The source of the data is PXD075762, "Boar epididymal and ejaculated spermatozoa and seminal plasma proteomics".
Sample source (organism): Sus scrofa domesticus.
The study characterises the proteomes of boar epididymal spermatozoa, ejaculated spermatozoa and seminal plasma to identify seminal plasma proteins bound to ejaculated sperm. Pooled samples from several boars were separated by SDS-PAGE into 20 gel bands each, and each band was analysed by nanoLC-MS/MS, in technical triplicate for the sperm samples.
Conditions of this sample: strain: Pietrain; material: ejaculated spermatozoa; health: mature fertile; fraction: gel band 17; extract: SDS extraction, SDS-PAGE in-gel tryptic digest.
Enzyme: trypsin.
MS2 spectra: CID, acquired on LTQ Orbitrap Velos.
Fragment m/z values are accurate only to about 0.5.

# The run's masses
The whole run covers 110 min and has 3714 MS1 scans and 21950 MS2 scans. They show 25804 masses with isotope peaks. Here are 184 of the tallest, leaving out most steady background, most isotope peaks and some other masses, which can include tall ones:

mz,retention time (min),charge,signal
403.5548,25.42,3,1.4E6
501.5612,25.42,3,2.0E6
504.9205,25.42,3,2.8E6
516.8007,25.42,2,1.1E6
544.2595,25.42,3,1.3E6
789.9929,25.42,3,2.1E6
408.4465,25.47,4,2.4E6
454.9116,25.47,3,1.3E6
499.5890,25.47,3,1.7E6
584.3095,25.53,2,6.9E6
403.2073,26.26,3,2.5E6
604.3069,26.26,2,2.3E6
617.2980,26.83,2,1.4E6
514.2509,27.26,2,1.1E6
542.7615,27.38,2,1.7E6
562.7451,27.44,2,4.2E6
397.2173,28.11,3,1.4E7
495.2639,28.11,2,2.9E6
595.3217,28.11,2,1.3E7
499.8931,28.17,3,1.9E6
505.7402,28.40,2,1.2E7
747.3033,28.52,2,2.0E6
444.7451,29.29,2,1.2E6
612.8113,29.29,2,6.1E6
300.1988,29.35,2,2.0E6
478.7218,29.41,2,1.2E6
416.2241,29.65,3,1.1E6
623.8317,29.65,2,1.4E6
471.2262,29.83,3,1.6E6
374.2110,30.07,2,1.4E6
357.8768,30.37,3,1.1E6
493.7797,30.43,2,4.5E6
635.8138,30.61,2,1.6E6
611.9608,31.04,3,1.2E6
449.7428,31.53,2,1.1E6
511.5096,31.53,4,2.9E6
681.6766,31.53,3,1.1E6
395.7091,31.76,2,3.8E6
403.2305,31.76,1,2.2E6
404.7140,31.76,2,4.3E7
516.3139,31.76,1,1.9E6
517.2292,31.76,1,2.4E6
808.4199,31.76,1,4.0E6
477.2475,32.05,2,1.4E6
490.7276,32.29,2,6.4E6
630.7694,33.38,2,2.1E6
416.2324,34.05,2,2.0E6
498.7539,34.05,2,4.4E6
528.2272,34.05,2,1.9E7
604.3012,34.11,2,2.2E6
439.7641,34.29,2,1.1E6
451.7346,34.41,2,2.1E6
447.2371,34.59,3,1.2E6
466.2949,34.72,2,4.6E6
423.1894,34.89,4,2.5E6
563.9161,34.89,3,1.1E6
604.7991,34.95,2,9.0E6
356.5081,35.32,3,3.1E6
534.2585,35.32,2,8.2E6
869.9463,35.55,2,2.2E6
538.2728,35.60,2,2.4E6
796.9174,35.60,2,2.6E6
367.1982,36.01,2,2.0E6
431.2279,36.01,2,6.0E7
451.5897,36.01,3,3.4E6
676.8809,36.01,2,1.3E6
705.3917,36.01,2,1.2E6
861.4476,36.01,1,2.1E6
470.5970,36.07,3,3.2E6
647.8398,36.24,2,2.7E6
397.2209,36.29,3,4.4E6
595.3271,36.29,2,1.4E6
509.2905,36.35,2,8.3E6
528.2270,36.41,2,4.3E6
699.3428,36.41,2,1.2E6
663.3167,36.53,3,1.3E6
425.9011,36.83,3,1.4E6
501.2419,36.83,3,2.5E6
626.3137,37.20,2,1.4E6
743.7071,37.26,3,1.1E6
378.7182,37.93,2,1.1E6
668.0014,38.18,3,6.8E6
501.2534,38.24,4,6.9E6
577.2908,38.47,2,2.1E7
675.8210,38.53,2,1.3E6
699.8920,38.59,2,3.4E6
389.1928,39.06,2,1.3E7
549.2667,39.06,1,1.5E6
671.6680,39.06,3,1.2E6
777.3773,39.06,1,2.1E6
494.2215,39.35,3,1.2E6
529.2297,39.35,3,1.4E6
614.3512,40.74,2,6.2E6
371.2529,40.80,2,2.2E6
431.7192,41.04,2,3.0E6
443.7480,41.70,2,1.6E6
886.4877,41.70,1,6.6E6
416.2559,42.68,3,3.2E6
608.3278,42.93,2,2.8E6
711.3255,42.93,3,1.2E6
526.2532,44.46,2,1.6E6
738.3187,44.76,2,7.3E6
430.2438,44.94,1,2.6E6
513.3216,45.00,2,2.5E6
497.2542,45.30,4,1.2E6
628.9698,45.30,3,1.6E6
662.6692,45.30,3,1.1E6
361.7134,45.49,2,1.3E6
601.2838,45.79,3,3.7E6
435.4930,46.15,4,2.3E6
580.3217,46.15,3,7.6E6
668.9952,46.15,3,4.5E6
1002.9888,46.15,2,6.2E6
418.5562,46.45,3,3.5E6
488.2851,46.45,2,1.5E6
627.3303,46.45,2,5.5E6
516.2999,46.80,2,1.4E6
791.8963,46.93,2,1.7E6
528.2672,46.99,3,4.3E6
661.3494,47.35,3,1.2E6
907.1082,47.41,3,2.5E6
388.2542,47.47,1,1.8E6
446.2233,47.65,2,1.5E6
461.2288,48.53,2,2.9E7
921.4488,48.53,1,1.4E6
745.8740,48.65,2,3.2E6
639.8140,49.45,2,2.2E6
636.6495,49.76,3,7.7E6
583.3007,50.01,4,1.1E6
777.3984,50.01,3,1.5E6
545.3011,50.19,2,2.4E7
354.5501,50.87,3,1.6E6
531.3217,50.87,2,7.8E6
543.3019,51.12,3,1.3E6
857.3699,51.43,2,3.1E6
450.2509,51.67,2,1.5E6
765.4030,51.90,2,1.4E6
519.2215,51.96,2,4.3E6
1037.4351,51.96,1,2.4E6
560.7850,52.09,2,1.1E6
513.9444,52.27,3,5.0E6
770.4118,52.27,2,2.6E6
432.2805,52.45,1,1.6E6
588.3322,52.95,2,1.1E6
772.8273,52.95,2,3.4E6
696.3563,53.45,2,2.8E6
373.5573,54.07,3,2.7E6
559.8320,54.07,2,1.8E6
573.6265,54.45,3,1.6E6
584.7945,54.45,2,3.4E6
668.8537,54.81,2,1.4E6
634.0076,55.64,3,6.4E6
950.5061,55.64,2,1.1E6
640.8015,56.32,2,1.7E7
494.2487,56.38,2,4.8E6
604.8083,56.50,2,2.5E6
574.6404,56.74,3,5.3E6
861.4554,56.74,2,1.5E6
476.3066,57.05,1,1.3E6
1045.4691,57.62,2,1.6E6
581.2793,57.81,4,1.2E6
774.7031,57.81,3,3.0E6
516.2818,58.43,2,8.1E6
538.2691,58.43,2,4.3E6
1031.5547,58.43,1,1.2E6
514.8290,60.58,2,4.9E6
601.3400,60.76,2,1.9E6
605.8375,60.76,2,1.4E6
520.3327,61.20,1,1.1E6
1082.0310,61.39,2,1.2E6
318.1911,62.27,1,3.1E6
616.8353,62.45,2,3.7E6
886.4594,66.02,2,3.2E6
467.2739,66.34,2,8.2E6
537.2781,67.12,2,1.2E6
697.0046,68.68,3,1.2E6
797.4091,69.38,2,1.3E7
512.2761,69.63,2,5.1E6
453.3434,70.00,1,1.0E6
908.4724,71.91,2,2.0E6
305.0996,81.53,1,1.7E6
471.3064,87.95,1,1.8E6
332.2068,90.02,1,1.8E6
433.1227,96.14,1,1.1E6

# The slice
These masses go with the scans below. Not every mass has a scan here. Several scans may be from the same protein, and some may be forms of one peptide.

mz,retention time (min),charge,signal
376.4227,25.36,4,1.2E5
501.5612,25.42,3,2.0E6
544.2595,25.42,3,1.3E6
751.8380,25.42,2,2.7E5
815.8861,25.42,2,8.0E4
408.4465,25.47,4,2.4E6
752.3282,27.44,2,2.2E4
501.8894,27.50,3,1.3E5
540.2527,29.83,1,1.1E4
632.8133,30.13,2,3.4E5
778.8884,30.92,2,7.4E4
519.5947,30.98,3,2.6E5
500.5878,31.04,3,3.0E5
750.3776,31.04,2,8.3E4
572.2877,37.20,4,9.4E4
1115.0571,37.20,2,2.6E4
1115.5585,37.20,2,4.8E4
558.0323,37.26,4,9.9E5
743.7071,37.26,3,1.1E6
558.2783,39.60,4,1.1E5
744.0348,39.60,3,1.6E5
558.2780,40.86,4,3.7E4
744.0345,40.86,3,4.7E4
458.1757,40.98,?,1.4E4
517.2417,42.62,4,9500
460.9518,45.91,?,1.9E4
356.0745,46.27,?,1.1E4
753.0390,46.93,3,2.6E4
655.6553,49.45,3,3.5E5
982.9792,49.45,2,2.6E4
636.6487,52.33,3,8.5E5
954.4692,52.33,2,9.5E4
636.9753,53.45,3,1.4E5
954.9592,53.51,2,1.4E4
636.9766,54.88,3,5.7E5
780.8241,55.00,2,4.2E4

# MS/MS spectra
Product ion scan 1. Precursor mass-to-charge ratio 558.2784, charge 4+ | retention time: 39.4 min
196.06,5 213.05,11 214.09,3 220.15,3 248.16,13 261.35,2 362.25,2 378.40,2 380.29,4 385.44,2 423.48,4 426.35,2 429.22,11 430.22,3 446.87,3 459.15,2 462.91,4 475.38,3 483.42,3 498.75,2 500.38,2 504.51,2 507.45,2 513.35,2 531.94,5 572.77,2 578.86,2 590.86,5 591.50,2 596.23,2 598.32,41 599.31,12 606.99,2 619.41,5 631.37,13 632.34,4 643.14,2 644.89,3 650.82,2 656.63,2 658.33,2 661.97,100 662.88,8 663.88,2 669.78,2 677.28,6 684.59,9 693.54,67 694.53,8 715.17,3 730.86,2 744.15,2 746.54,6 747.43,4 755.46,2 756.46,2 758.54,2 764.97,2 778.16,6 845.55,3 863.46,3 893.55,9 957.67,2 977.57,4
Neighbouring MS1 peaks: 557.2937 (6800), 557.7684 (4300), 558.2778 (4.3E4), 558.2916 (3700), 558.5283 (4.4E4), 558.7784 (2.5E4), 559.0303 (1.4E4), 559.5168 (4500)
Peaks accounted for: 429.22 y4; 631.37 y6 +SD; 746.54 y7 +N(+0.98); 893.55 y8 +F; 644.89 y12²⁺; 693.54 y13²⁺ +P; 661.97 y19³⁺; 248.16 b2 +SC(+57.02); 845.55 b8; 684.59 y13-H2O²⁺; 220.15 a2; 430.22 y4+i; 632.34 y6+i; 747.43 y7+i
Assignment: SC(+57.02)GGVLRDPPGKIFN(+0.98)SDGPQK
Chance of being right: 85%
Other contenders: SC(+57.02)GGVLRDPPGKIFNSDGPQ(+0.98)K 10%
The fragments leave the site open.
From: Carbohydrate-binding protein AWN (P26776)

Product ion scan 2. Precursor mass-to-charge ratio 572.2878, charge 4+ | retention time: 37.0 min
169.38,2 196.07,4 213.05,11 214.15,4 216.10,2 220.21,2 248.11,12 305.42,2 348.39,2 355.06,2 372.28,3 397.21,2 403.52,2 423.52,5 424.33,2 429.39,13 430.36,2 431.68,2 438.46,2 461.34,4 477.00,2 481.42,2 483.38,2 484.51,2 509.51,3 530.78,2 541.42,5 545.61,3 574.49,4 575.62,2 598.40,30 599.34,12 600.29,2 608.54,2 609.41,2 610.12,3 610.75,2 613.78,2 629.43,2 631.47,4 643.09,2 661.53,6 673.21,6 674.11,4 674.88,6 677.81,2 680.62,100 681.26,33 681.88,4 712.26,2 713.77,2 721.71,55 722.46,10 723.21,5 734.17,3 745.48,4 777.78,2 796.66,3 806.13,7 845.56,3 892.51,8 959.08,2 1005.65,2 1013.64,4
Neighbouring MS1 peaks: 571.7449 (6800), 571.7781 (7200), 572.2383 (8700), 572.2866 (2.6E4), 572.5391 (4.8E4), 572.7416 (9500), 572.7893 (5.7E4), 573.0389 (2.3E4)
Compared with scan 1, this peptide measures about 56.04 Da heavier. Shared peaks include that scan's b2, b8, y4 and y6. Shifted by that mass, divided by the ion's charge: scan 1's y12²⁺ to 673.21, y13²⁺ to 721.71, y19³⁺ to 680.62.
Peaks accounted for: 372.28 y3 +PQK; 429.39 y4 +G; 631.47 y6 +SD; 745.48 y7 +N; 892.51 y8 +F; 1005.65 y9 +I; 673.21 y12²⁺ +PGK(+57.02); 721.71 y13²⁺ +P; 680.62 y19³⁺; 248.11 b2 +SC(+57.02); 461.34 b5 +GGV; 574.49 b6 +L; 845.56 b8 +RD; 220.21 a2; 430.36 y4+i; 575.62 b6+i
Assignment: SC(+57.02)GGVLRDPPGK(+57.02)IFNSDGPQK
Chance of being right: 70%
From: Carbohydrate-binding protein AWN (P26776), if the peptide is right

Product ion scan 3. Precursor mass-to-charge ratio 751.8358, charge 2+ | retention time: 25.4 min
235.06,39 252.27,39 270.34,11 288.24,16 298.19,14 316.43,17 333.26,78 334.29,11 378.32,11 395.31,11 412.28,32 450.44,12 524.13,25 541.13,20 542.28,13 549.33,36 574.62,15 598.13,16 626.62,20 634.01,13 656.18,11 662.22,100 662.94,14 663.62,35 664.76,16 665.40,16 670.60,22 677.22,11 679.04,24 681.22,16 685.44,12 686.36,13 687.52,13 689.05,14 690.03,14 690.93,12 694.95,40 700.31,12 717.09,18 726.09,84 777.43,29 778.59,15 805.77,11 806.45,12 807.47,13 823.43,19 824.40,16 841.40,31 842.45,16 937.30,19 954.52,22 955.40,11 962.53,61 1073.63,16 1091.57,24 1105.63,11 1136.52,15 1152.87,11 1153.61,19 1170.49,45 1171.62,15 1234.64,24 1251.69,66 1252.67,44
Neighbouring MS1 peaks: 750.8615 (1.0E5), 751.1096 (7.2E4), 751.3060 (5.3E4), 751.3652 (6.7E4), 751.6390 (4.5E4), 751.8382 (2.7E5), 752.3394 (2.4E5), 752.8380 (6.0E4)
Peaks accounted for: 333.26 y2 +WK; 549.33 y4 +SE; 662.22 y5 +L; 777.43 y6 +D; 962.53 y8 +GK; 1091.57 y9 +E; 1251.69 y10 +C(+57.02); 626.62 y10²⁺; 694.95 y11²⁺ +H; 252.27 b2 +NH; 412.28 b3 +C(+57.02); 541.13 b4 +E; 598.13 b5 +G; 841.40 b7 +KD; 954.52 b8 +L; 1170.49 b10 +SE; 1073.63 y9-H2O; 1234.64 y10-NH3; 235.06 b2-NH3; 395.31 b3-NH3; 524.13 b4-NH3; 823.43 b7-H2O; 778.59 y6+i; 842.45 b7+i; 955.40 b8+i; 1171.62 b10+i; 1252.67 y10+i
Assignment: NHC(+57.02)EGKDLSEWK
Chance of being right: 99%
From: Lysozyme-like protein 1 (LOC100517051, A0A8D0UA14)

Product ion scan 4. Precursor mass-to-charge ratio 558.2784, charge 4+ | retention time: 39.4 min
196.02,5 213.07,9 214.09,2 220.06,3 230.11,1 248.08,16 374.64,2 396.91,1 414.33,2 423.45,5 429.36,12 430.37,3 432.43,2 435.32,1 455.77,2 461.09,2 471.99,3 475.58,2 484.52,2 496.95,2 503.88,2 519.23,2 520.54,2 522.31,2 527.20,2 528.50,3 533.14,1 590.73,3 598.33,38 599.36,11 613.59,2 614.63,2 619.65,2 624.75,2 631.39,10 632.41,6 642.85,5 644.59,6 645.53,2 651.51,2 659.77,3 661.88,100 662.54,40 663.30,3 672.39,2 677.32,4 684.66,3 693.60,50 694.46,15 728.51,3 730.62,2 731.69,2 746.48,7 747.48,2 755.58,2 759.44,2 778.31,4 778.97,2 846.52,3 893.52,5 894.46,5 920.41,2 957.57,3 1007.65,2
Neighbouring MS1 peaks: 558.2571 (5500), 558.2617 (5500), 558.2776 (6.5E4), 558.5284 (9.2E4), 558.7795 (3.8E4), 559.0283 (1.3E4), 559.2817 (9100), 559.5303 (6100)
The same precursor as scan 1 and at about the same time. Recurring here: scan 1's b2, y4, y6, y7, y8, y13²⁺ and y19³⁺.
Peaks accounted for: 429.36 y4; 631.39 y6 +SD; 746.48 y7 +N(+0.98); 893.52 y8 +F; 693.60 y13²⁺; 661.88 y19³⁺; 248.08 b2 +SC(+57.02); 423.45 b8²⁺; 471.99 b9²⁺ +P; 728.51 y7-H2O; 430.37 y4+i; 747.48 y7+i
Assignment: SC(+57.02)GGVLRDPPGKIFN(+0.98)SDGPQK
Chance of being right: 80%
Other contenders: SC(+57.02)GGVLRDPPGKIFNSDGPQ(+0.98)K 15%
The fragments leave the site open.
From: Carbohydrate-binding protein AWN (P26776)

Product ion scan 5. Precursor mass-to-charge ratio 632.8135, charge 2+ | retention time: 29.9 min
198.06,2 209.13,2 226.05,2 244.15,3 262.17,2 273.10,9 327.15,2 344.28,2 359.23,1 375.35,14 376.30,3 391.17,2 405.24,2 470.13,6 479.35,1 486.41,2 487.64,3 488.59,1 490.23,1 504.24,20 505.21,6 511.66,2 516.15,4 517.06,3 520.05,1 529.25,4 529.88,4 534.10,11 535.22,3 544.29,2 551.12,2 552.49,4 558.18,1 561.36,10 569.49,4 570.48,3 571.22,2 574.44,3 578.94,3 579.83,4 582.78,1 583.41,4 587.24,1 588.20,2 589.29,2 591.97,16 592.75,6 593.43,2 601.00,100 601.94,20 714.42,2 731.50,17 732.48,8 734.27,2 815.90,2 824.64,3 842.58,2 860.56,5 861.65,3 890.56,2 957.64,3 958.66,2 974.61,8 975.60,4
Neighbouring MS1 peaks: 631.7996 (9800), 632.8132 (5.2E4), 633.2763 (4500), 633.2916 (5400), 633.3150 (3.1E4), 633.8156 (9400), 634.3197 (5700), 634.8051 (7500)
Peaks accounted for: 375.35 y3 +SLR; 504.24 y4 +E; 731.50 y6 +VK; 860.56 y7 +E; 974.61 y8 +N; 561.36 y9²⁺ +M(+15.99); 534.10 b4; 486.41 y4-H2O; 957.64 y8-NH3; 273.10 b2-H2O; 516.15 b4-H2O; 376.30 y3+i; 505.21 y4+i; 535.22 b4+i; 732.48 y6+i; 861.65 y7+i; 958.66 y8-NH3+i; 975.60 y8+i
Assignment: (+42.01)-TM(+15.99)NEVKESLR
Chance of being right: 99%
From: Sperm acrosome associated 9 (A0A4X1T5H9)

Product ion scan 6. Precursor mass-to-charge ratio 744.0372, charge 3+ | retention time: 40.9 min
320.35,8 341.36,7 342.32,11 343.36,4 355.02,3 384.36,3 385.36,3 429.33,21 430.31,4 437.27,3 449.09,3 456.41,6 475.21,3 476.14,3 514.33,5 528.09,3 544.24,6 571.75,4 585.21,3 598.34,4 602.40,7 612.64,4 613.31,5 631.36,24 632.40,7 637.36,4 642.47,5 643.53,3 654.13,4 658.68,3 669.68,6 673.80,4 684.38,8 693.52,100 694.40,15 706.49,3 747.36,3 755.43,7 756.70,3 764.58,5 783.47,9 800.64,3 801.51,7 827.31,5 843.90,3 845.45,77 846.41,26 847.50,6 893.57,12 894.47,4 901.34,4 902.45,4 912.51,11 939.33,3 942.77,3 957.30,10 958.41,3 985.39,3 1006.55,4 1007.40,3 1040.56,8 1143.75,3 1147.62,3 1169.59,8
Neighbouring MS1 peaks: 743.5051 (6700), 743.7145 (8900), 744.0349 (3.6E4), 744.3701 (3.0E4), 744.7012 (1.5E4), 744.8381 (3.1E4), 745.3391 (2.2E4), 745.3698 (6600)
Same neutral mass as scan 1, in a different charge state. The peaks in common include that scan's b8, y4, y6, y8 and y13²⁺.
Peaks accounted for: 429.33 y4; 544.24 y5 +D; 631.36 y6 +S; 893.57 y8 +FN(+0.98); 1006.55 y9 +I; 693.52 y13²⁺; 845.45 b8; 800.64 b15²⁺; 684.38 y13-H2O²⁺; 430.31 y4+i; 632.40 y6+i; 846.41 b8+i; 894.47 y8+i; 1007.40 y9+i
Assignment: SC(+57.02)GGVLRDPPGKIFN(+0.98)SDGPQK
Chance of being right: 90%
From: Carbohydrate-binding protein AWN (P26776)

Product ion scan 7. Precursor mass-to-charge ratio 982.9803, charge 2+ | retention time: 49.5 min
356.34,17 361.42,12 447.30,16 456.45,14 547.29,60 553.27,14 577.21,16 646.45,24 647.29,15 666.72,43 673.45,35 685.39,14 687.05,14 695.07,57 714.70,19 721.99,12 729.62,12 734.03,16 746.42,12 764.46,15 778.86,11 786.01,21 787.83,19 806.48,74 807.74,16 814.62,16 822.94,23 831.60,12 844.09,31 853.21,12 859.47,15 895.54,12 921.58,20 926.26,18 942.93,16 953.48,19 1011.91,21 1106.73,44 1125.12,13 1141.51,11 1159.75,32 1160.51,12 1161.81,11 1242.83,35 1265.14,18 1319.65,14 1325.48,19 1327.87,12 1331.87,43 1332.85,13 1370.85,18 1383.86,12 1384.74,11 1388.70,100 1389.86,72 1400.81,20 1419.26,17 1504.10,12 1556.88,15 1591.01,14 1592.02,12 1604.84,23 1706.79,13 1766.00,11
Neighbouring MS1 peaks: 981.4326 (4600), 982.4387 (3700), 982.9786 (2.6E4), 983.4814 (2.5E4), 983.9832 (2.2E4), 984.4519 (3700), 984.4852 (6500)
Peaks accounted for: 361.42 y3 +TIK; 547.29 y4 +W; 646.45 y5 +V; 806.48 y6 +C(+57.02); 921.58 y7 +D; 1106.73 y8 +K(+57.02); 1331.87 y10 +PQ; 666.72 y10²⁺; 1388.70 y11 +G; 695.07 y11²⁺; 1591.01 y13 +SD; 853.21 y14²⁺ +N; 577.21 b5; 859.47 b8 +GPQ; 1159.75 b10 +K(+57.02)D; 1319.65 b11 +C(+57.02); 1604.84 b13 +VW; 1370.85 y11-H2O; 844.09 y14-H2O²⁺; 1141.51 b10-H2O; 1400.81 b12-H2O; 1332.85 y10+i; 1389.86 y11+i; 1592.02 y13+i
Assignment: IFNSDGPQK(+57.02)DC(+57.02)VWTIK
Chance of being right: 85%
From: Carbohydrate-binding protein AWN (P26776)

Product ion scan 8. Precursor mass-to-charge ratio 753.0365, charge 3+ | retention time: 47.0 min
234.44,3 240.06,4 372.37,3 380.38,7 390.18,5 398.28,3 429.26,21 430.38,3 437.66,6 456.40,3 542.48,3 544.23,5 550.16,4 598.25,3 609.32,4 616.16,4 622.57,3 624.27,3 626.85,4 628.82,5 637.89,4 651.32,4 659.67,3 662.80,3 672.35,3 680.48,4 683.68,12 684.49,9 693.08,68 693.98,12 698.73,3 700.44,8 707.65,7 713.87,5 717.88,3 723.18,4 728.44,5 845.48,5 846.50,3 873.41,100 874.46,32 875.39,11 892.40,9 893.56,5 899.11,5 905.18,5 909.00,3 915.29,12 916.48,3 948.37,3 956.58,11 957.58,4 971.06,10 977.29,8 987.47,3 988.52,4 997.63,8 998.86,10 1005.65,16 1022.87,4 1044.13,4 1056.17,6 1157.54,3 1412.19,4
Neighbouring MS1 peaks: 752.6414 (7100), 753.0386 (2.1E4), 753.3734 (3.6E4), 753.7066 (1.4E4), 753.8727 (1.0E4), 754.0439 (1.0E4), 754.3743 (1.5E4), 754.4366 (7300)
Peaks accounted for: nothing assigned
Assignment: unassigned

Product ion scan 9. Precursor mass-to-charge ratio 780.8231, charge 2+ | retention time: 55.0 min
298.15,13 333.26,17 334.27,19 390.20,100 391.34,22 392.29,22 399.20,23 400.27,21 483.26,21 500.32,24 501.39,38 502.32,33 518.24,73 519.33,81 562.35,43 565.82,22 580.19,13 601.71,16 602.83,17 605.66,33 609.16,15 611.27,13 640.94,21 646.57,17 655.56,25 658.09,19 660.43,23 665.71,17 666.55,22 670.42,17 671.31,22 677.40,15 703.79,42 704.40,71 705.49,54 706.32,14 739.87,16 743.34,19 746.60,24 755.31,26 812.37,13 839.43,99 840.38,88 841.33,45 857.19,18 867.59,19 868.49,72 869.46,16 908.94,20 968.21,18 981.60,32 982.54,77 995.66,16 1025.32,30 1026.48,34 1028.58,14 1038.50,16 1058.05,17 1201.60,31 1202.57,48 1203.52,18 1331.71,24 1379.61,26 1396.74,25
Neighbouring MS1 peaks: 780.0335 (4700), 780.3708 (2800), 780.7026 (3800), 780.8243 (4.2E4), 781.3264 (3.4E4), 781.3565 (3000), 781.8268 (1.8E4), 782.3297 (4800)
Peaks accounted for: 333.26 y2 +WK; 390.20 y3 +G; 518.24 y4 +Q; 704.40 y5 +W; 867.59 y6 +Y; 981.60 y7 +N; 1201.60 y9 +GM(+31.99); 580.19 b5; 857.19 b7 +NY; 500.32 y4-H2O; 399.20 b4-H2O; 562.35 b5-H2O; 1025.32 b8-H2O; 391.34 y3+i
Assignment: ETEGM(+31.99)NYWQGWK
Chance of being right: 90%
From: Lysozyme-like protein 1 (LOC100517051, A0A8D0UA14)

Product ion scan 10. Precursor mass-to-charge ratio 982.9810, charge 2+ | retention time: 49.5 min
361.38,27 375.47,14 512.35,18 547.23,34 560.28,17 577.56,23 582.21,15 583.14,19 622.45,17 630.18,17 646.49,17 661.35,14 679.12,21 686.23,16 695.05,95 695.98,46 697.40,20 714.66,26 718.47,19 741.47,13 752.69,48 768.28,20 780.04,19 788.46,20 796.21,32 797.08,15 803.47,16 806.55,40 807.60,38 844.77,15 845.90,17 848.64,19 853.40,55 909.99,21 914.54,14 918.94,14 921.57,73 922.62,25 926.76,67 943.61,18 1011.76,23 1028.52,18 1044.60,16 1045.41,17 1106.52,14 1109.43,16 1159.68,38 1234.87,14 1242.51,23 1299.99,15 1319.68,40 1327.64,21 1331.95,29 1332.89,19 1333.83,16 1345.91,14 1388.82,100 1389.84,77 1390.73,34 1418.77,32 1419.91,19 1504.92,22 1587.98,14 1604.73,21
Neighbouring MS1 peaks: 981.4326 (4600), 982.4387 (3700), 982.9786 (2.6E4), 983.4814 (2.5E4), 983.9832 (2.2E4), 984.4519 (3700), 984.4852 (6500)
Same precursor as scan 7 and at about the same time. Recurring here: that scan's b11, b13, y3, y5, y6, y7, y11 and y11²⁺.
Peaks accounted for: 361.38 y3 +TIK; 646.49 y5 +VW; 806.55 y6 +C(+57.02); 921.57 y7 +D; 1234.87 y9 +QK(+57.02); 1388.82 y11 +GP; 695.05 y11²⁺; 752.69 y12²⁺ +D; 796.21 y13²⁺ +S; 926.76 y15²⁺ +FN; 1044.60 b9; 1159.68 b10 +D; 1319.68 b11 +C(+57.02); 1418.77 b12 +V; 1604.73 b13 +W; 909.99 b15²⁺ +TI; 788.46 y6-H2O; 560.28 b5-NH3; 853.40 y14²⁺ or b14²⁺; 922.62 y7+i; 1389.84 y11+i; 1419.91 b12+i
Assignment: IFNSDGPQK(+57.02)DC(+57.02)VWTIK
Chance of being right: 90%
From: Carbohydrate-binding protein AWN (P26776)

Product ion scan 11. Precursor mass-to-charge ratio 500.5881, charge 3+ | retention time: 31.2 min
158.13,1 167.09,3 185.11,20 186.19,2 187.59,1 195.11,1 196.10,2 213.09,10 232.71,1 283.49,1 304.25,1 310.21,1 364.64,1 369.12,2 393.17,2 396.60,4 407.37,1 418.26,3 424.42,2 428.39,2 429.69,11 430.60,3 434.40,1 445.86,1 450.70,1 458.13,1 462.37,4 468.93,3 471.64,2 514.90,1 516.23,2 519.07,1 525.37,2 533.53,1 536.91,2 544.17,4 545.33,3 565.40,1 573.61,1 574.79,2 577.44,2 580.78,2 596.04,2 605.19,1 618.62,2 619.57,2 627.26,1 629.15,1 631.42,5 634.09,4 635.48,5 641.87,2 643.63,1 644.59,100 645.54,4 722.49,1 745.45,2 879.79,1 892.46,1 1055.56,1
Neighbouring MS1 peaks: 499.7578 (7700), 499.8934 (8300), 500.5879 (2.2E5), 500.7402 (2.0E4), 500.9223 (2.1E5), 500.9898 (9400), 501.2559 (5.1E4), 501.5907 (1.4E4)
Peaks accounted for: 544.17 y5; 631.42 y6 +S; 745.45 y7 +N; 596.04 y11²⁺; 644.59 y12²⁺ +P; 462.37 y13³⁺ +P; 213.09 b2 +DP; 635.48 y12-H2O²⁺; 185.11 a2; 429.69 y4 or y12³⁺
Assignment: DPPGKIFNSDGPQK
Chance of being right: 99%
From: Carbohydrate-binding protein AWN (P26776)

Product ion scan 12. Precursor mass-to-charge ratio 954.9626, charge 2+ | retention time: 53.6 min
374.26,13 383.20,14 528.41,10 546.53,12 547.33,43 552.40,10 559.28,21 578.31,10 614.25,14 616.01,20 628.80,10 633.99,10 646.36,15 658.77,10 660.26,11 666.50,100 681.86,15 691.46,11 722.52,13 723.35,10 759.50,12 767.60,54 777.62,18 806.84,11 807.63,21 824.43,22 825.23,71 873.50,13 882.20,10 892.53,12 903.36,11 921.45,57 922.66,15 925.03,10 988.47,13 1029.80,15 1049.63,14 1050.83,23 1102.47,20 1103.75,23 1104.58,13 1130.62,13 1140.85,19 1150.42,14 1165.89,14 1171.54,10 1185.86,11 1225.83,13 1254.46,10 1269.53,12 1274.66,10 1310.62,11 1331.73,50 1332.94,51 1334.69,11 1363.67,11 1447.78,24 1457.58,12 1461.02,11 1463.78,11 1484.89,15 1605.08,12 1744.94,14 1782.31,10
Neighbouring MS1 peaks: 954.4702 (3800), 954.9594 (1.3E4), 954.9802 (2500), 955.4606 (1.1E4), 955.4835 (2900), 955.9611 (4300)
Compared with scan 7, the neutral mass is about 56.04 Da lighter. Recurring here: that scan's y4, y5 and y7.
Peaks accounted for: 547.33 y4; 646.36 y5 +V; 921.45 y7 +DC(+57.02); 1049.63 y8 +K; 1274.66 y10 +PQ; 1331.73 y11 +G; 666.50 y11²⁺; 767.60 y13²⁺ +SD; 578.31 b5; 988.47 b9; 552.40 b10²⁺ +D; 681.86 b12²⁺ +C(+57.02)V; 825.23 y14²⁺ or b14²⁺
Assignment: IFN(+0.98)SDGPQKDC(+57.02)VWTIK
Chance of being right: 85%
Other contenders: IFNSDGPQ(+0.98)KDC(+57.02)VWTIK 5%
The fragments leave the site open.
From: Carbohydrate-binding protein AWN (P26776)

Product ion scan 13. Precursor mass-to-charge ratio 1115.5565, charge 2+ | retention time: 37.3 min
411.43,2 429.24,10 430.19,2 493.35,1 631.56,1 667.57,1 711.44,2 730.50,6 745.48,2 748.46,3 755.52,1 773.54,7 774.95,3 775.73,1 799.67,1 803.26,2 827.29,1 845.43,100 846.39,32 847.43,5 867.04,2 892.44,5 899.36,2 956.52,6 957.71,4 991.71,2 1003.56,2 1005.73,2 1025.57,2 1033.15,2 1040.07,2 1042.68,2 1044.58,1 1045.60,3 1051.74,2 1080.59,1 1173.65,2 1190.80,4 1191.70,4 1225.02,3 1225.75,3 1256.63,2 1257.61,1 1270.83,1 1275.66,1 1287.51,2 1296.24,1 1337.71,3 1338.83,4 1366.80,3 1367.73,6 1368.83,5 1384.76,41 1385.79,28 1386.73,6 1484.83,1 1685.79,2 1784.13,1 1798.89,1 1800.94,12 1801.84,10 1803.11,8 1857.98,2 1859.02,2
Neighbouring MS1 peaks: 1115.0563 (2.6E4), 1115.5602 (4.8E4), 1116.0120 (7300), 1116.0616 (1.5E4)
Peaks accounted for: 429.24 y4; 892.44 y8; 1005.73 y9 +I; 1190.80 y11 +GK; 1384.76 y13 +PP; 730.50 b7; 845.43 b8 +D; 1337.71 b13; 1484.83 b14 +F; 1800.94 b17 +NSD; 1857.98 b18 +G; 1366.80 y13-H2O; 1367.73 y13-NH3; 430.19 y4+i; 846.39 b8+i; 1191.70 y11+i; 1368.83 y13-NH3+i; 1385.79 y13+i; 1801.84 b17+i; 1859.02 b18+i
Assignment: SC(+57.02)GGVLRDPPGKIFNSDGPQK with an M+1 precursor
Chance of being right: 99%
From: Carbohydrate-binding protein AWN (P26776)

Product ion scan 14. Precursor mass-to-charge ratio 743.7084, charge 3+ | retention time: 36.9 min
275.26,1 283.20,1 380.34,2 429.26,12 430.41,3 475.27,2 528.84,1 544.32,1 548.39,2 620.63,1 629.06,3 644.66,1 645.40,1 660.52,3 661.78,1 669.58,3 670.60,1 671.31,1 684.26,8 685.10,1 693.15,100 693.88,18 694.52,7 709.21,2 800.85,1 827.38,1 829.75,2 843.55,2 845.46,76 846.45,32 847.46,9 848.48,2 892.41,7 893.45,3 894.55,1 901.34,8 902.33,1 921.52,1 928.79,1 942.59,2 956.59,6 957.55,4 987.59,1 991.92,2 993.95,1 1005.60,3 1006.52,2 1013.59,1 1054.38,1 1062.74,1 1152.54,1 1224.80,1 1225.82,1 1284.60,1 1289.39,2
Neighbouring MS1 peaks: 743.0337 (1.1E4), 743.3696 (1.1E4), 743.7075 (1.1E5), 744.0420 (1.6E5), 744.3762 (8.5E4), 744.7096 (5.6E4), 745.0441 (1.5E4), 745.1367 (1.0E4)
Relative to scan 1, this peptide measures about 0.98 Da lighter. Recurring here: scan 1's b8, y4 and y13²⁺.
Peaks accounted for: 429.26 y4; 892.41 y8; 1005.60 y9 +I; 693.15 y13²⁺; 991.92 y19²⁺; 845.46 b8; 669.58 b13²⁺; 843.55 b16²⁺ +FNS; 901.34 b17²⁺ +D; 660.52 b13-H2O²⁺; 684.26 y13-H2O²⁺ or y13-NH3²⁺; 430.41 y4+i; 846.45 b8+i; 893.45 y8+i; 1006.52 y9+i
Assignment: SC(+57.02)GGVLRDPPGKIFNSDGPQK
Chance of being right: 90%
From: Carbohydrate-binding protein AWN (P26776)

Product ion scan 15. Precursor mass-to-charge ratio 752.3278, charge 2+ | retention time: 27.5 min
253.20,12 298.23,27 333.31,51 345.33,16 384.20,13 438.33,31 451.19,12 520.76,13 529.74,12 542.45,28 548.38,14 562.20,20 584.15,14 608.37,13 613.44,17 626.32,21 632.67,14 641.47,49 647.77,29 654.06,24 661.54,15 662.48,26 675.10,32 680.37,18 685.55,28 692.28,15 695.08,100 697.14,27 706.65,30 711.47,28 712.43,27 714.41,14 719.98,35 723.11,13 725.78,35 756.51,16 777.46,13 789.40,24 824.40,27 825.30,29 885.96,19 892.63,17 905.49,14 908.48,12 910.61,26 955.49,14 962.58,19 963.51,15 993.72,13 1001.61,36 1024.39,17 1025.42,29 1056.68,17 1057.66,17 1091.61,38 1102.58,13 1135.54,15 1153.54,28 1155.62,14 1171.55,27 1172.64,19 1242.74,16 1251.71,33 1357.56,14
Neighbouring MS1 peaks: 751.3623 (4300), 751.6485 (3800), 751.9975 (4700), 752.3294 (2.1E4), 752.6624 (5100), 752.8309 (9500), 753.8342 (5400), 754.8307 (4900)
Against scan 3, this peptide measures about 0.98 Da heavier. Recurring here: that scan's y2, y5, y6, y8, y9, y10 and y11²⁺.
Peaks accounted for: 333.31 y2 +WK; 662.48 y5 +LSE; 777.46 y6 +D; 905.49 y7 +K; 962.58 y8 +G; 1091.61 y9 +E; 1251.71 y10 +C(+57.02); 695.08 y11²⁺ +H; 253.20 b2 +N(+0.98)H; 955.49 b8; 1171.55 b10 +SE; 1357.56 b11 +W; 824.40 b7-H2O; 825.30 b7-NH3; 1025.42 b9-NH3; 1153.54 b10-H2O; 1172.64 b10+i
Assignment: N(+0.98)HC(+57.02)EGKDLSEWK
Chance of being right: 98%
From: Lysozyme-like protein 1 (LOC100517051, A0A8D0UA14)

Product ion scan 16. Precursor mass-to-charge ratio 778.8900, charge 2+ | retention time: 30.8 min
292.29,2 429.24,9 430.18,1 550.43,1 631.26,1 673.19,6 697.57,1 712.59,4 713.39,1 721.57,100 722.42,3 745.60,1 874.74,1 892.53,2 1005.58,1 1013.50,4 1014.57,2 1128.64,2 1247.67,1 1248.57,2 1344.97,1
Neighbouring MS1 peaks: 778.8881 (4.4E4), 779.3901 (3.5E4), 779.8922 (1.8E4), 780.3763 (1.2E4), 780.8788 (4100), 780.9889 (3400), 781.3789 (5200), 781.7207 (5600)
Peaks accounted for: 429.24 y4; 673.19 y12²⁺; 721.57 y13²⁺ +P; 1013.50 b9; 1128.64 b10 +D; 712.59 y13-H2O²⁺; 430.18 y4+i; 1014.57 b9+i
Assignment: DPPGK(+57.02)IFNSDGPQK
Chance of being right: 75%
From: Carbohydrate-binding protein AWN (P26776), if the peptide is right

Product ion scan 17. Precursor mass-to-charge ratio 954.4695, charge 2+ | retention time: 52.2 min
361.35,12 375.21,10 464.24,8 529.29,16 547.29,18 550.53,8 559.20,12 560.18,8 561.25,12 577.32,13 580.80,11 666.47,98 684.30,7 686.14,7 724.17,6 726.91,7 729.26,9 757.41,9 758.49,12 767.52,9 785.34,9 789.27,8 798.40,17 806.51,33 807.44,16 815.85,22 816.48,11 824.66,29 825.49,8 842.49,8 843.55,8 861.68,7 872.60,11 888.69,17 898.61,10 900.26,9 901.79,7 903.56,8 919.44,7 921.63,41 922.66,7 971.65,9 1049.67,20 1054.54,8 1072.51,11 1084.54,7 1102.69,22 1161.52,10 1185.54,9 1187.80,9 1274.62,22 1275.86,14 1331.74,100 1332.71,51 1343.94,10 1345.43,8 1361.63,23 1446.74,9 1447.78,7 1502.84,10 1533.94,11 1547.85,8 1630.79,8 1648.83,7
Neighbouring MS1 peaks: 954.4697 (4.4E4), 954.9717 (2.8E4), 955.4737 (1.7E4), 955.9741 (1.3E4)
Relative to scan 7, the neutral mass is about 57.02 Da lighter. Recurring here: that scan's b5, y3, y4, y6 and y7. Moved by the same mass: scan 7's b10 to 1102.69, b13 to 1547.85, y8 to 1049.67, y10 to 1274.62, y11 to 1331.74.
Peaks accounted for: 361.35 y3 +TIK; 547.29 y4 +W; 806.51 y6 +C(+57.02)V; 921.63 y7 +D; 1049.67 y8 +K; 1274.62 y10 +PQ; 1331.74 y11 +G; 666.47 y11²⁺; 1446.74 y12 +D; 724.17 y12²⁺; 1533.94 y13 +S; 767.52 y13²⁺; 824.66 y14²⁺ +N; 375.21 b3 +IFN; 577.32 b5 +SD; 1102.69 b10; 1361.63 b12 +C(+57.02)V; 1547.85 b13 +W; 1648.83 b14 +T; 903.56 y7-H2O; 559.20 b5-H2O; 842.49 b8-NH3; 1084.54 b10-H2O; 1630.79 b14-H2O or y14-NH3; 807.44 y6+i; 922.66 y7+i; 1332.71 y11+i; 1447.78 y12+i
Assignment: IFNSDGPQKDC(+57.02)VWTIK
Chance of being right: 99%
From: Carbohydrate-binding protein AWN (P26776)

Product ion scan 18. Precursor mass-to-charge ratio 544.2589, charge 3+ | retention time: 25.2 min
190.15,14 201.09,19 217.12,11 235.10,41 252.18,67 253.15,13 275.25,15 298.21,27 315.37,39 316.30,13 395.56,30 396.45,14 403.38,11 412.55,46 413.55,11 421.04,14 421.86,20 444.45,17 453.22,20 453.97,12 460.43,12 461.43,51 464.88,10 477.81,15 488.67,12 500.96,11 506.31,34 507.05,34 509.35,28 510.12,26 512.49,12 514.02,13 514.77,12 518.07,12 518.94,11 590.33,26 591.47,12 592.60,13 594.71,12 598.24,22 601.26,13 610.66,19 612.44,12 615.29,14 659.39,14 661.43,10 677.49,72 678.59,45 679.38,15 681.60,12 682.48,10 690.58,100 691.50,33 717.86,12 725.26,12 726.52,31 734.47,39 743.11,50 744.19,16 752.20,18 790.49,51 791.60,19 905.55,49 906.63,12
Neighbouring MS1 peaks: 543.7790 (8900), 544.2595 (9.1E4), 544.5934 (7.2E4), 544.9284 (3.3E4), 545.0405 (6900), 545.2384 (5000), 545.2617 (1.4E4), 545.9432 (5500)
Compared with scan 3, this peptide measures about 128.10 Da heavier. Recurring here: that scan's b2 and b5. Shifted by that mass, divided by the ion's charge: scan 3's y2 to 461.43 (y3 here), y4 to 677.49 (y5 here), y5 to 790.49 (y6 here), y6 to 905.55 (y7 here), y10²⁺ to 690.58 (y11²⁺ here).
Peaks accounted for: 275.25 y2 +KK; 461.43 y3 +W; 590.33 y4 +E; 677.49 y5 +S; 790.49 y6 +L; 395.56 y6²⁺; 905.55 y7 +D; 610.66 y10²⁺ +EGK; 690.58 y11²⁺ +C(+57.02); 252.18 b2 +NH; 598.24 b5 +C(+57.02)EG; 726.52 b6 +K; 477.81 b8²⁺ +DL; 743.11 b12²⁺; 659.39 y5-H2O; 453.22 y7²⁺ or b11³⁺; 591.47 y4+i; 791.60 y6+i; 906.63 y7+i
Assignment: NHC(+57.02)EGKDLSEWKK
Chance of being right: 99%
From: Lysozyme-like protein 1 (LOC100517051, A0A8D0UA14)

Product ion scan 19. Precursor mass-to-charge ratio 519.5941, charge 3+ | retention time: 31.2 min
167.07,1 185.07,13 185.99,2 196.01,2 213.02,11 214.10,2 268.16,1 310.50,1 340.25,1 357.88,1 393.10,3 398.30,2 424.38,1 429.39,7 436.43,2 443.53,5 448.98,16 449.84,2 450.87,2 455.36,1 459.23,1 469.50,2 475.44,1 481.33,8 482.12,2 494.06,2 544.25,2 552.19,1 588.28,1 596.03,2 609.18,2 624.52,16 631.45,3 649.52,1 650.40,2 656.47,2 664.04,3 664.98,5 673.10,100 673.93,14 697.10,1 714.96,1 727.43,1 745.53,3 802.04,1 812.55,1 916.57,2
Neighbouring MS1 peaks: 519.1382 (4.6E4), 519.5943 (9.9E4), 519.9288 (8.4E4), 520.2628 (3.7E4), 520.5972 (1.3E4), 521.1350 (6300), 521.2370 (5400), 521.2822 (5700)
Relative to scan 11, the neutral mass is about 57.02 Da heavier. The peaks in common include scan 11's b2, y6 and y7. Shifted by that mass, divided by the ion's charge: scan 11's y11²⁺ to 624.52, y12²⁺ to 673.10, y13³⁺ to 481.33.
Peaks accounted for: 429.39 y4; 631.45 y6 +SD; 745.53 y7 +N; 624.52 y11²⁺; 673.10 y12²⁺ +P; 448.98 y12³⁺; 481.33 y13³⁺ +P; 213.02 b2 +DP; 664.04 y12-H2O²⁺; 185.07 a2
Assignment: DPPGK(+57.02)IFNSDGPQK
Chance of being right: 70%
From: Carbohydrate-binding protein AWN (P26776), if the peptide is right

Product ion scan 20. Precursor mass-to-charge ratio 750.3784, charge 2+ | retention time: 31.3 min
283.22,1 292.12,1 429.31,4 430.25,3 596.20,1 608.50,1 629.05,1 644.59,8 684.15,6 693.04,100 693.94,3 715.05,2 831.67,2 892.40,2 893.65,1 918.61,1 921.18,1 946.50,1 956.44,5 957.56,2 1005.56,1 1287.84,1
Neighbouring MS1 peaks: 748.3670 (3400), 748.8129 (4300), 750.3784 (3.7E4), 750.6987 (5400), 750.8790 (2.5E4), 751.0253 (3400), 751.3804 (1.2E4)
Peaks accounted for: 429.31 y4; 644.59 y12²⁺; 693.04 y13²⁺ +P; 956.44 b9; 684.15 y13-H2O²⁺; 957.56 b9+i
Assignment: DPPGKIFNSDGPQK
Chance of being right: 99%
From: Carbohydrate-binding protein AWN (P26776)

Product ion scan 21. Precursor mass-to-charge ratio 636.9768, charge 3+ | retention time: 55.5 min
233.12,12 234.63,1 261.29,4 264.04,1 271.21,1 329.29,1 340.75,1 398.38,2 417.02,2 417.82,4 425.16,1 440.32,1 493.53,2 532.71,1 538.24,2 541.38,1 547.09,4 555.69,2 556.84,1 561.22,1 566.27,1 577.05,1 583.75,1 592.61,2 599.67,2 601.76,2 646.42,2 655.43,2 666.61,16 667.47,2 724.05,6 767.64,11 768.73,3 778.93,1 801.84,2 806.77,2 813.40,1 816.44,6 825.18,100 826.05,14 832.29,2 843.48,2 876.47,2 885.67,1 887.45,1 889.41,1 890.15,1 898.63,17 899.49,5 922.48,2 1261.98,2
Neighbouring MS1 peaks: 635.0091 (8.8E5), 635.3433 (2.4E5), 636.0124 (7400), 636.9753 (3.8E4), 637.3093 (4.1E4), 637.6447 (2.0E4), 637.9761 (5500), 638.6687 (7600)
Same neutral mass as scan 12, at another charge, but 2 min later. Shared peaks include that scan's y5, y11²⁺ and y13²⁺.
Peaks accounted for: 646.42 y5; 666.61 y11²⁺; 724.05 y12²⁺ +D; 767.64 y13²⁺ +S; 825.18 y14²⁺ +N(+0.98); 898.63 y15²⁺ +F; 599.67 y15³⁺; 261.29 b2 +IF; 843.48 b8-NH3; 233.12 a2
Assignment: IFN(+0.98)SDGPQKDC(+57.02)VWTIK
Chance of being right: 65%
Other contenders: IFNSDGPQ(+0.98)KDC(+57.02)VWTIK 25%
The fragments leave the site open.
From: Carbohydrate-binding protein AWN (P26776)

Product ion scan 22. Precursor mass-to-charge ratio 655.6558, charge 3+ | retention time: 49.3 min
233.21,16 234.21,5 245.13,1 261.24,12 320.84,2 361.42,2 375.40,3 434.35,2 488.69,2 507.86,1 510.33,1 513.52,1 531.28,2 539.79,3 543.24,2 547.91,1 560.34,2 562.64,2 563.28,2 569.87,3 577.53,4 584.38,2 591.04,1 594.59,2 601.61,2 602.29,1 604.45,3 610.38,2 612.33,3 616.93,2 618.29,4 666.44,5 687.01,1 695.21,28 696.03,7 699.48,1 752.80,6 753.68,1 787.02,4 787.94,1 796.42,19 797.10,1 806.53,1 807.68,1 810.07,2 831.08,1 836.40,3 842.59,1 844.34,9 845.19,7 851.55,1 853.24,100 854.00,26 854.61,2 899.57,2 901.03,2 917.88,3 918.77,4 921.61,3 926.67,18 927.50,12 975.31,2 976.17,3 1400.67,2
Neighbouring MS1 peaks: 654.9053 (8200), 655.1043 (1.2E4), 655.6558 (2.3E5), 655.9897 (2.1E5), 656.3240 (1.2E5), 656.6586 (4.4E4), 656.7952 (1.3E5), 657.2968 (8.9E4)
The same neutral mass as scan 7, in a different charge state and at about the same time. Shared peaks include that scan's b5, y7, y10²⁺, y11²⁺ and y14²⁺.
Peaks accounted for: 921.61 y7; 666.44 y10²⁺ +PQK(+57.02); 695.21 y11²⁺ +G; 752.80 y12²⁺ +D; 853.24 y14²⁺ +NS; 926.67 y15²⁺ +F; 261.24 b2 +IF; 375.40 b3 +N; 577.53 b5 +SD; 787.02 y13-H2O²⁺; 233.21 a2
Assignment: IFNSDGPQK(+57.02)DC(+57.02)VWTIK
Chance of being right: 65%
Other contenders: IFNSDGPQKD(+57.02)C(+57.02)VWTIK 5%
The fragments leave the site open.
From: Carbohydrate-binding protein AWN (P26776), if the peptide is right

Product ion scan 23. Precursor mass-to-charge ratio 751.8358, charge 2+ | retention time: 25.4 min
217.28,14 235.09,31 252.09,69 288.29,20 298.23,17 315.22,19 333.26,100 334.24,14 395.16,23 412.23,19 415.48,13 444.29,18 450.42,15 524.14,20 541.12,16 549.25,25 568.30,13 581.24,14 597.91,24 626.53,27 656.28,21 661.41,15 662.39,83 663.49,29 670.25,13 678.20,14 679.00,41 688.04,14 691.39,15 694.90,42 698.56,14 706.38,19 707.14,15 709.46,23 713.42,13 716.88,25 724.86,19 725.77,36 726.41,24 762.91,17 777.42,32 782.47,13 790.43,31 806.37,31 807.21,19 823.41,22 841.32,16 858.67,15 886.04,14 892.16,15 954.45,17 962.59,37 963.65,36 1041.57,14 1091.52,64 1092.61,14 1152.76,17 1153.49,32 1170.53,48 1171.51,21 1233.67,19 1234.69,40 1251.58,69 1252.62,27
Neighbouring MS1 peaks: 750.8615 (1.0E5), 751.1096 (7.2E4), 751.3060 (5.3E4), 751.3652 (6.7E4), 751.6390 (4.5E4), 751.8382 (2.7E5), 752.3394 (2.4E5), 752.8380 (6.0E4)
Same precursor as scan 3 and at about the same time. The peaks in common include that scan's y4, y5, y6, y8, y9, y10, y10²⁺ and y11²⁺.
Peaks accounted for: 333.26 y2 +WK; 549.25 y4 +SE; 662.39 y5 +L; 777.42 y6 +D; 962.59 y8 +GK; 1091.52 y9 +E; 1251.58 y10 +C(+57.02); 626.53 y10²⁺; 694.90 y11²⁺ +H; 252.09 b2 +NH; 412.23 b3 +C(+57.02); 541.12 b4 +E; 726.41 b6 +GK; 841.32 b7 +D; 954.45 b8 +L; 1041.57 b9 +S; 1170.53 b10 +E; 679.00 b11²⁺ +W; 315.22 y2-H2O; 235.09 b2-NH3; 395.16 b3-NH3; 524.14 b4-NH3; 581.24 b5-NH3; 823.41 b7-H2O; 1153.49 b10-NH3; 444.29 y3-H2O or y7-H2O²⁺; 663.49 y5+i; 1092.61 y9+i; 1171.51 b10+i; 1252.62 y10+i
Assignment: NHC(+57.02)EGKDLSEWK
Chance of being right: 99%
From: Lysozyme-like protein 1 (LOC100517051, A0A8D0UA14)

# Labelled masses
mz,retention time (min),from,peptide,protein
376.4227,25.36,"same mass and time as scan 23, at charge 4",NHC(+57.02)EGKDLSEWK,Lysozyme-like protein 1 (A0A8D0UA14)
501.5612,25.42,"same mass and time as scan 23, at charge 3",NHC(+57.02)EGKDLSEWK,Lysozyme-like protein 1 (A0A8D0UA14)
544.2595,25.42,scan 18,NHC(+57.02)EGKDLSEWKK,Lysozyme-like protein 1 (A0A8D0UA14)
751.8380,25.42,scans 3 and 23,NHC(+57.02)EGKDLSEWK,Lysozyme-like protein 1 (A0A8D0UA14)
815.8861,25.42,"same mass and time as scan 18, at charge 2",NHC(+57.02)EGKDLSEWKK,Lysozyme-like protein 1 (A0A8D0UA14)
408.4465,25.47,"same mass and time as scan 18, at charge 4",NHC(+57.02)EGKDLSEWKK,Lysozyme-like protein 1 (A0A8D0UA14)
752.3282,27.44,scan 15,N(+0.98)HC(+57.02)EGKDLSEWK,Lysozyme-like protein 1 (A0A8D0UA14)
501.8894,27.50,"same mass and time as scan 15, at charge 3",N(+0.98)HC(+57.02)EGKDLSEWK,Lysozyme-like protein 1 (A0A8D0UA14)
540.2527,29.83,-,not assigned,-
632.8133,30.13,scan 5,(+42.01)-TM(+15.99)NEVKESLR,Sperm acrosome associated 9 (A0A4X1T5H9)
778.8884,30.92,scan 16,DPPGK(+57.02)IFNSDGPQK (uncertain),"Carbohydrate-binding protein AWN (P26776), if the peptide is right"
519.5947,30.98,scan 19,DPPGK(+57.02)IFNSDGPQK (uncertain),"Carbohydrate-binding protein AWN (P26776), if the peptide is right"
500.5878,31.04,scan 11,DPPGKIFNSDGPQK,Carbohydrate-binding protein AWN (P26776)
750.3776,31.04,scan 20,DPPGKIFNSDGPQK,Carbohydrate-binding protein AWN (P26776)
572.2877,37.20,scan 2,SC(+57.02)GGVLRDPPGK(+57.02)IFNSDGPQK (uncertain),"Carbohydrate-binding protein AWN (P26776), if the peptide is right"
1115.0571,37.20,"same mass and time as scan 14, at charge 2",SC(+57.02)GGVLRDPPGKIFNSDGPQK,Carbohydrate-binding protein AWN (P26776)
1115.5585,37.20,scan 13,SC(+57.02)GGVLRDPPGKIFNSDGPQK with an M+1 precursor,Carbohydrate-binding protein AWN (P26776)
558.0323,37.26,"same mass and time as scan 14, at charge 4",SC(+57.02)GGVLRDPPGKIFNSDGPQK,Carbohydrate-binding protein AWN (P26776)
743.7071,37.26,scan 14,SC(+57.02)GGVLRDPPGKIFNSDGPQK,Carbohydrate-binding protein AWN (P26776)
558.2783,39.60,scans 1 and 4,SC(+57.02)GGVLRDPPGKIFN(+0.98)SDGPQK (site uncertain),Carbohydrate-binding protein AWN (P26776)
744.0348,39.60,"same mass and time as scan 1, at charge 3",SC(+57.02)GGVLRDPPGKIFN(+0.98)SDGPQK (site uncertain),Carbohydrate-binding protein AWN (P26776)
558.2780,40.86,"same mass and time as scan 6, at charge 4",SC(+57.02)GGVLRDPPGKIFN(+0.98)SDGPQK,Carbohydrate-binding protein AWN (P26776)
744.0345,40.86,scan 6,SC(+57.02)GGVLRDPPGKIFN(+0.98)SDGPQK,Carbohydrate-binding protein AWN (P26776)
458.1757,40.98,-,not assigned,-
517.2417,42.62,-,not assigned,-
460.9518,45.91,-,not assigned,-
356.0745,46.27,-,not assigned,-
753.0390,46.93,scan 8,not assigned,-
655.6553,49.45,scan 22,IFNSDGPQK(+57.02)DC(+57.02)VWTIK (uncertain),"Carbohydrate-binding protein AWN (P26776), if the peptide is right"
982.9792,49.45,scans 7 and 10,IFNSDGPQK(+57.02)DC(+57.02)VWTIK,Carbohydrate-binding protein AWN (P26776)
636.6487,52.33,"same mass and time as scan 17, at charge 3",IFNSDGPQKDC(+57.02)VWTIK,Carbohydrate-binding protein AWN (P26776)
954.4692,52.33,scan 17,IFNSDGPQKDC(+57.02)VWTIK,Carbohydrate-binding protein AWN (P26776)
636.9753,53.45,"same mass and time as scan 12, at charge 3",IFN(+0.98)SDGPQKDC(+57.02)VWTIK (site uncertain),Carbohydrate-binding protein AWN (P26776)
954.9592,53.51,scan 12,IFN(+0.98)SDGPQKDC(+57.02)VWTIK (site uncertain),Carbohydrate-binding protein AWN (P26776)
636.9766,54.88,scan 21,IFN(+0.98)SDGPQKDC(+57.02)VWTIK (site uncertain),Carbohydrate-binding protein AWN (P26776)
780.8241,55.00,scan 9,ETEGM(+31.99)NYWQGWK,Lysozyme-like protein 1 (A0A8D0UA14)

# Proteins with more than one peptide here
- Scans 1, 4, 6, 7, 10, 11, 12, 13, 14, 17, 20 and 21: 3 peptides of Carbohydrate-binding protein AWN (P26776). These scans cover residues 28-55 of its 153 residues. Scans 2, 16, 19 and 22 may belong here too.
- Scans 3, 9, 15, 18 and 23: 3 peptides of Lysozyme-like protein 1 (LOC100517051, A0A8D0UA14). These scans cover residues 119-143 of its 148 residues.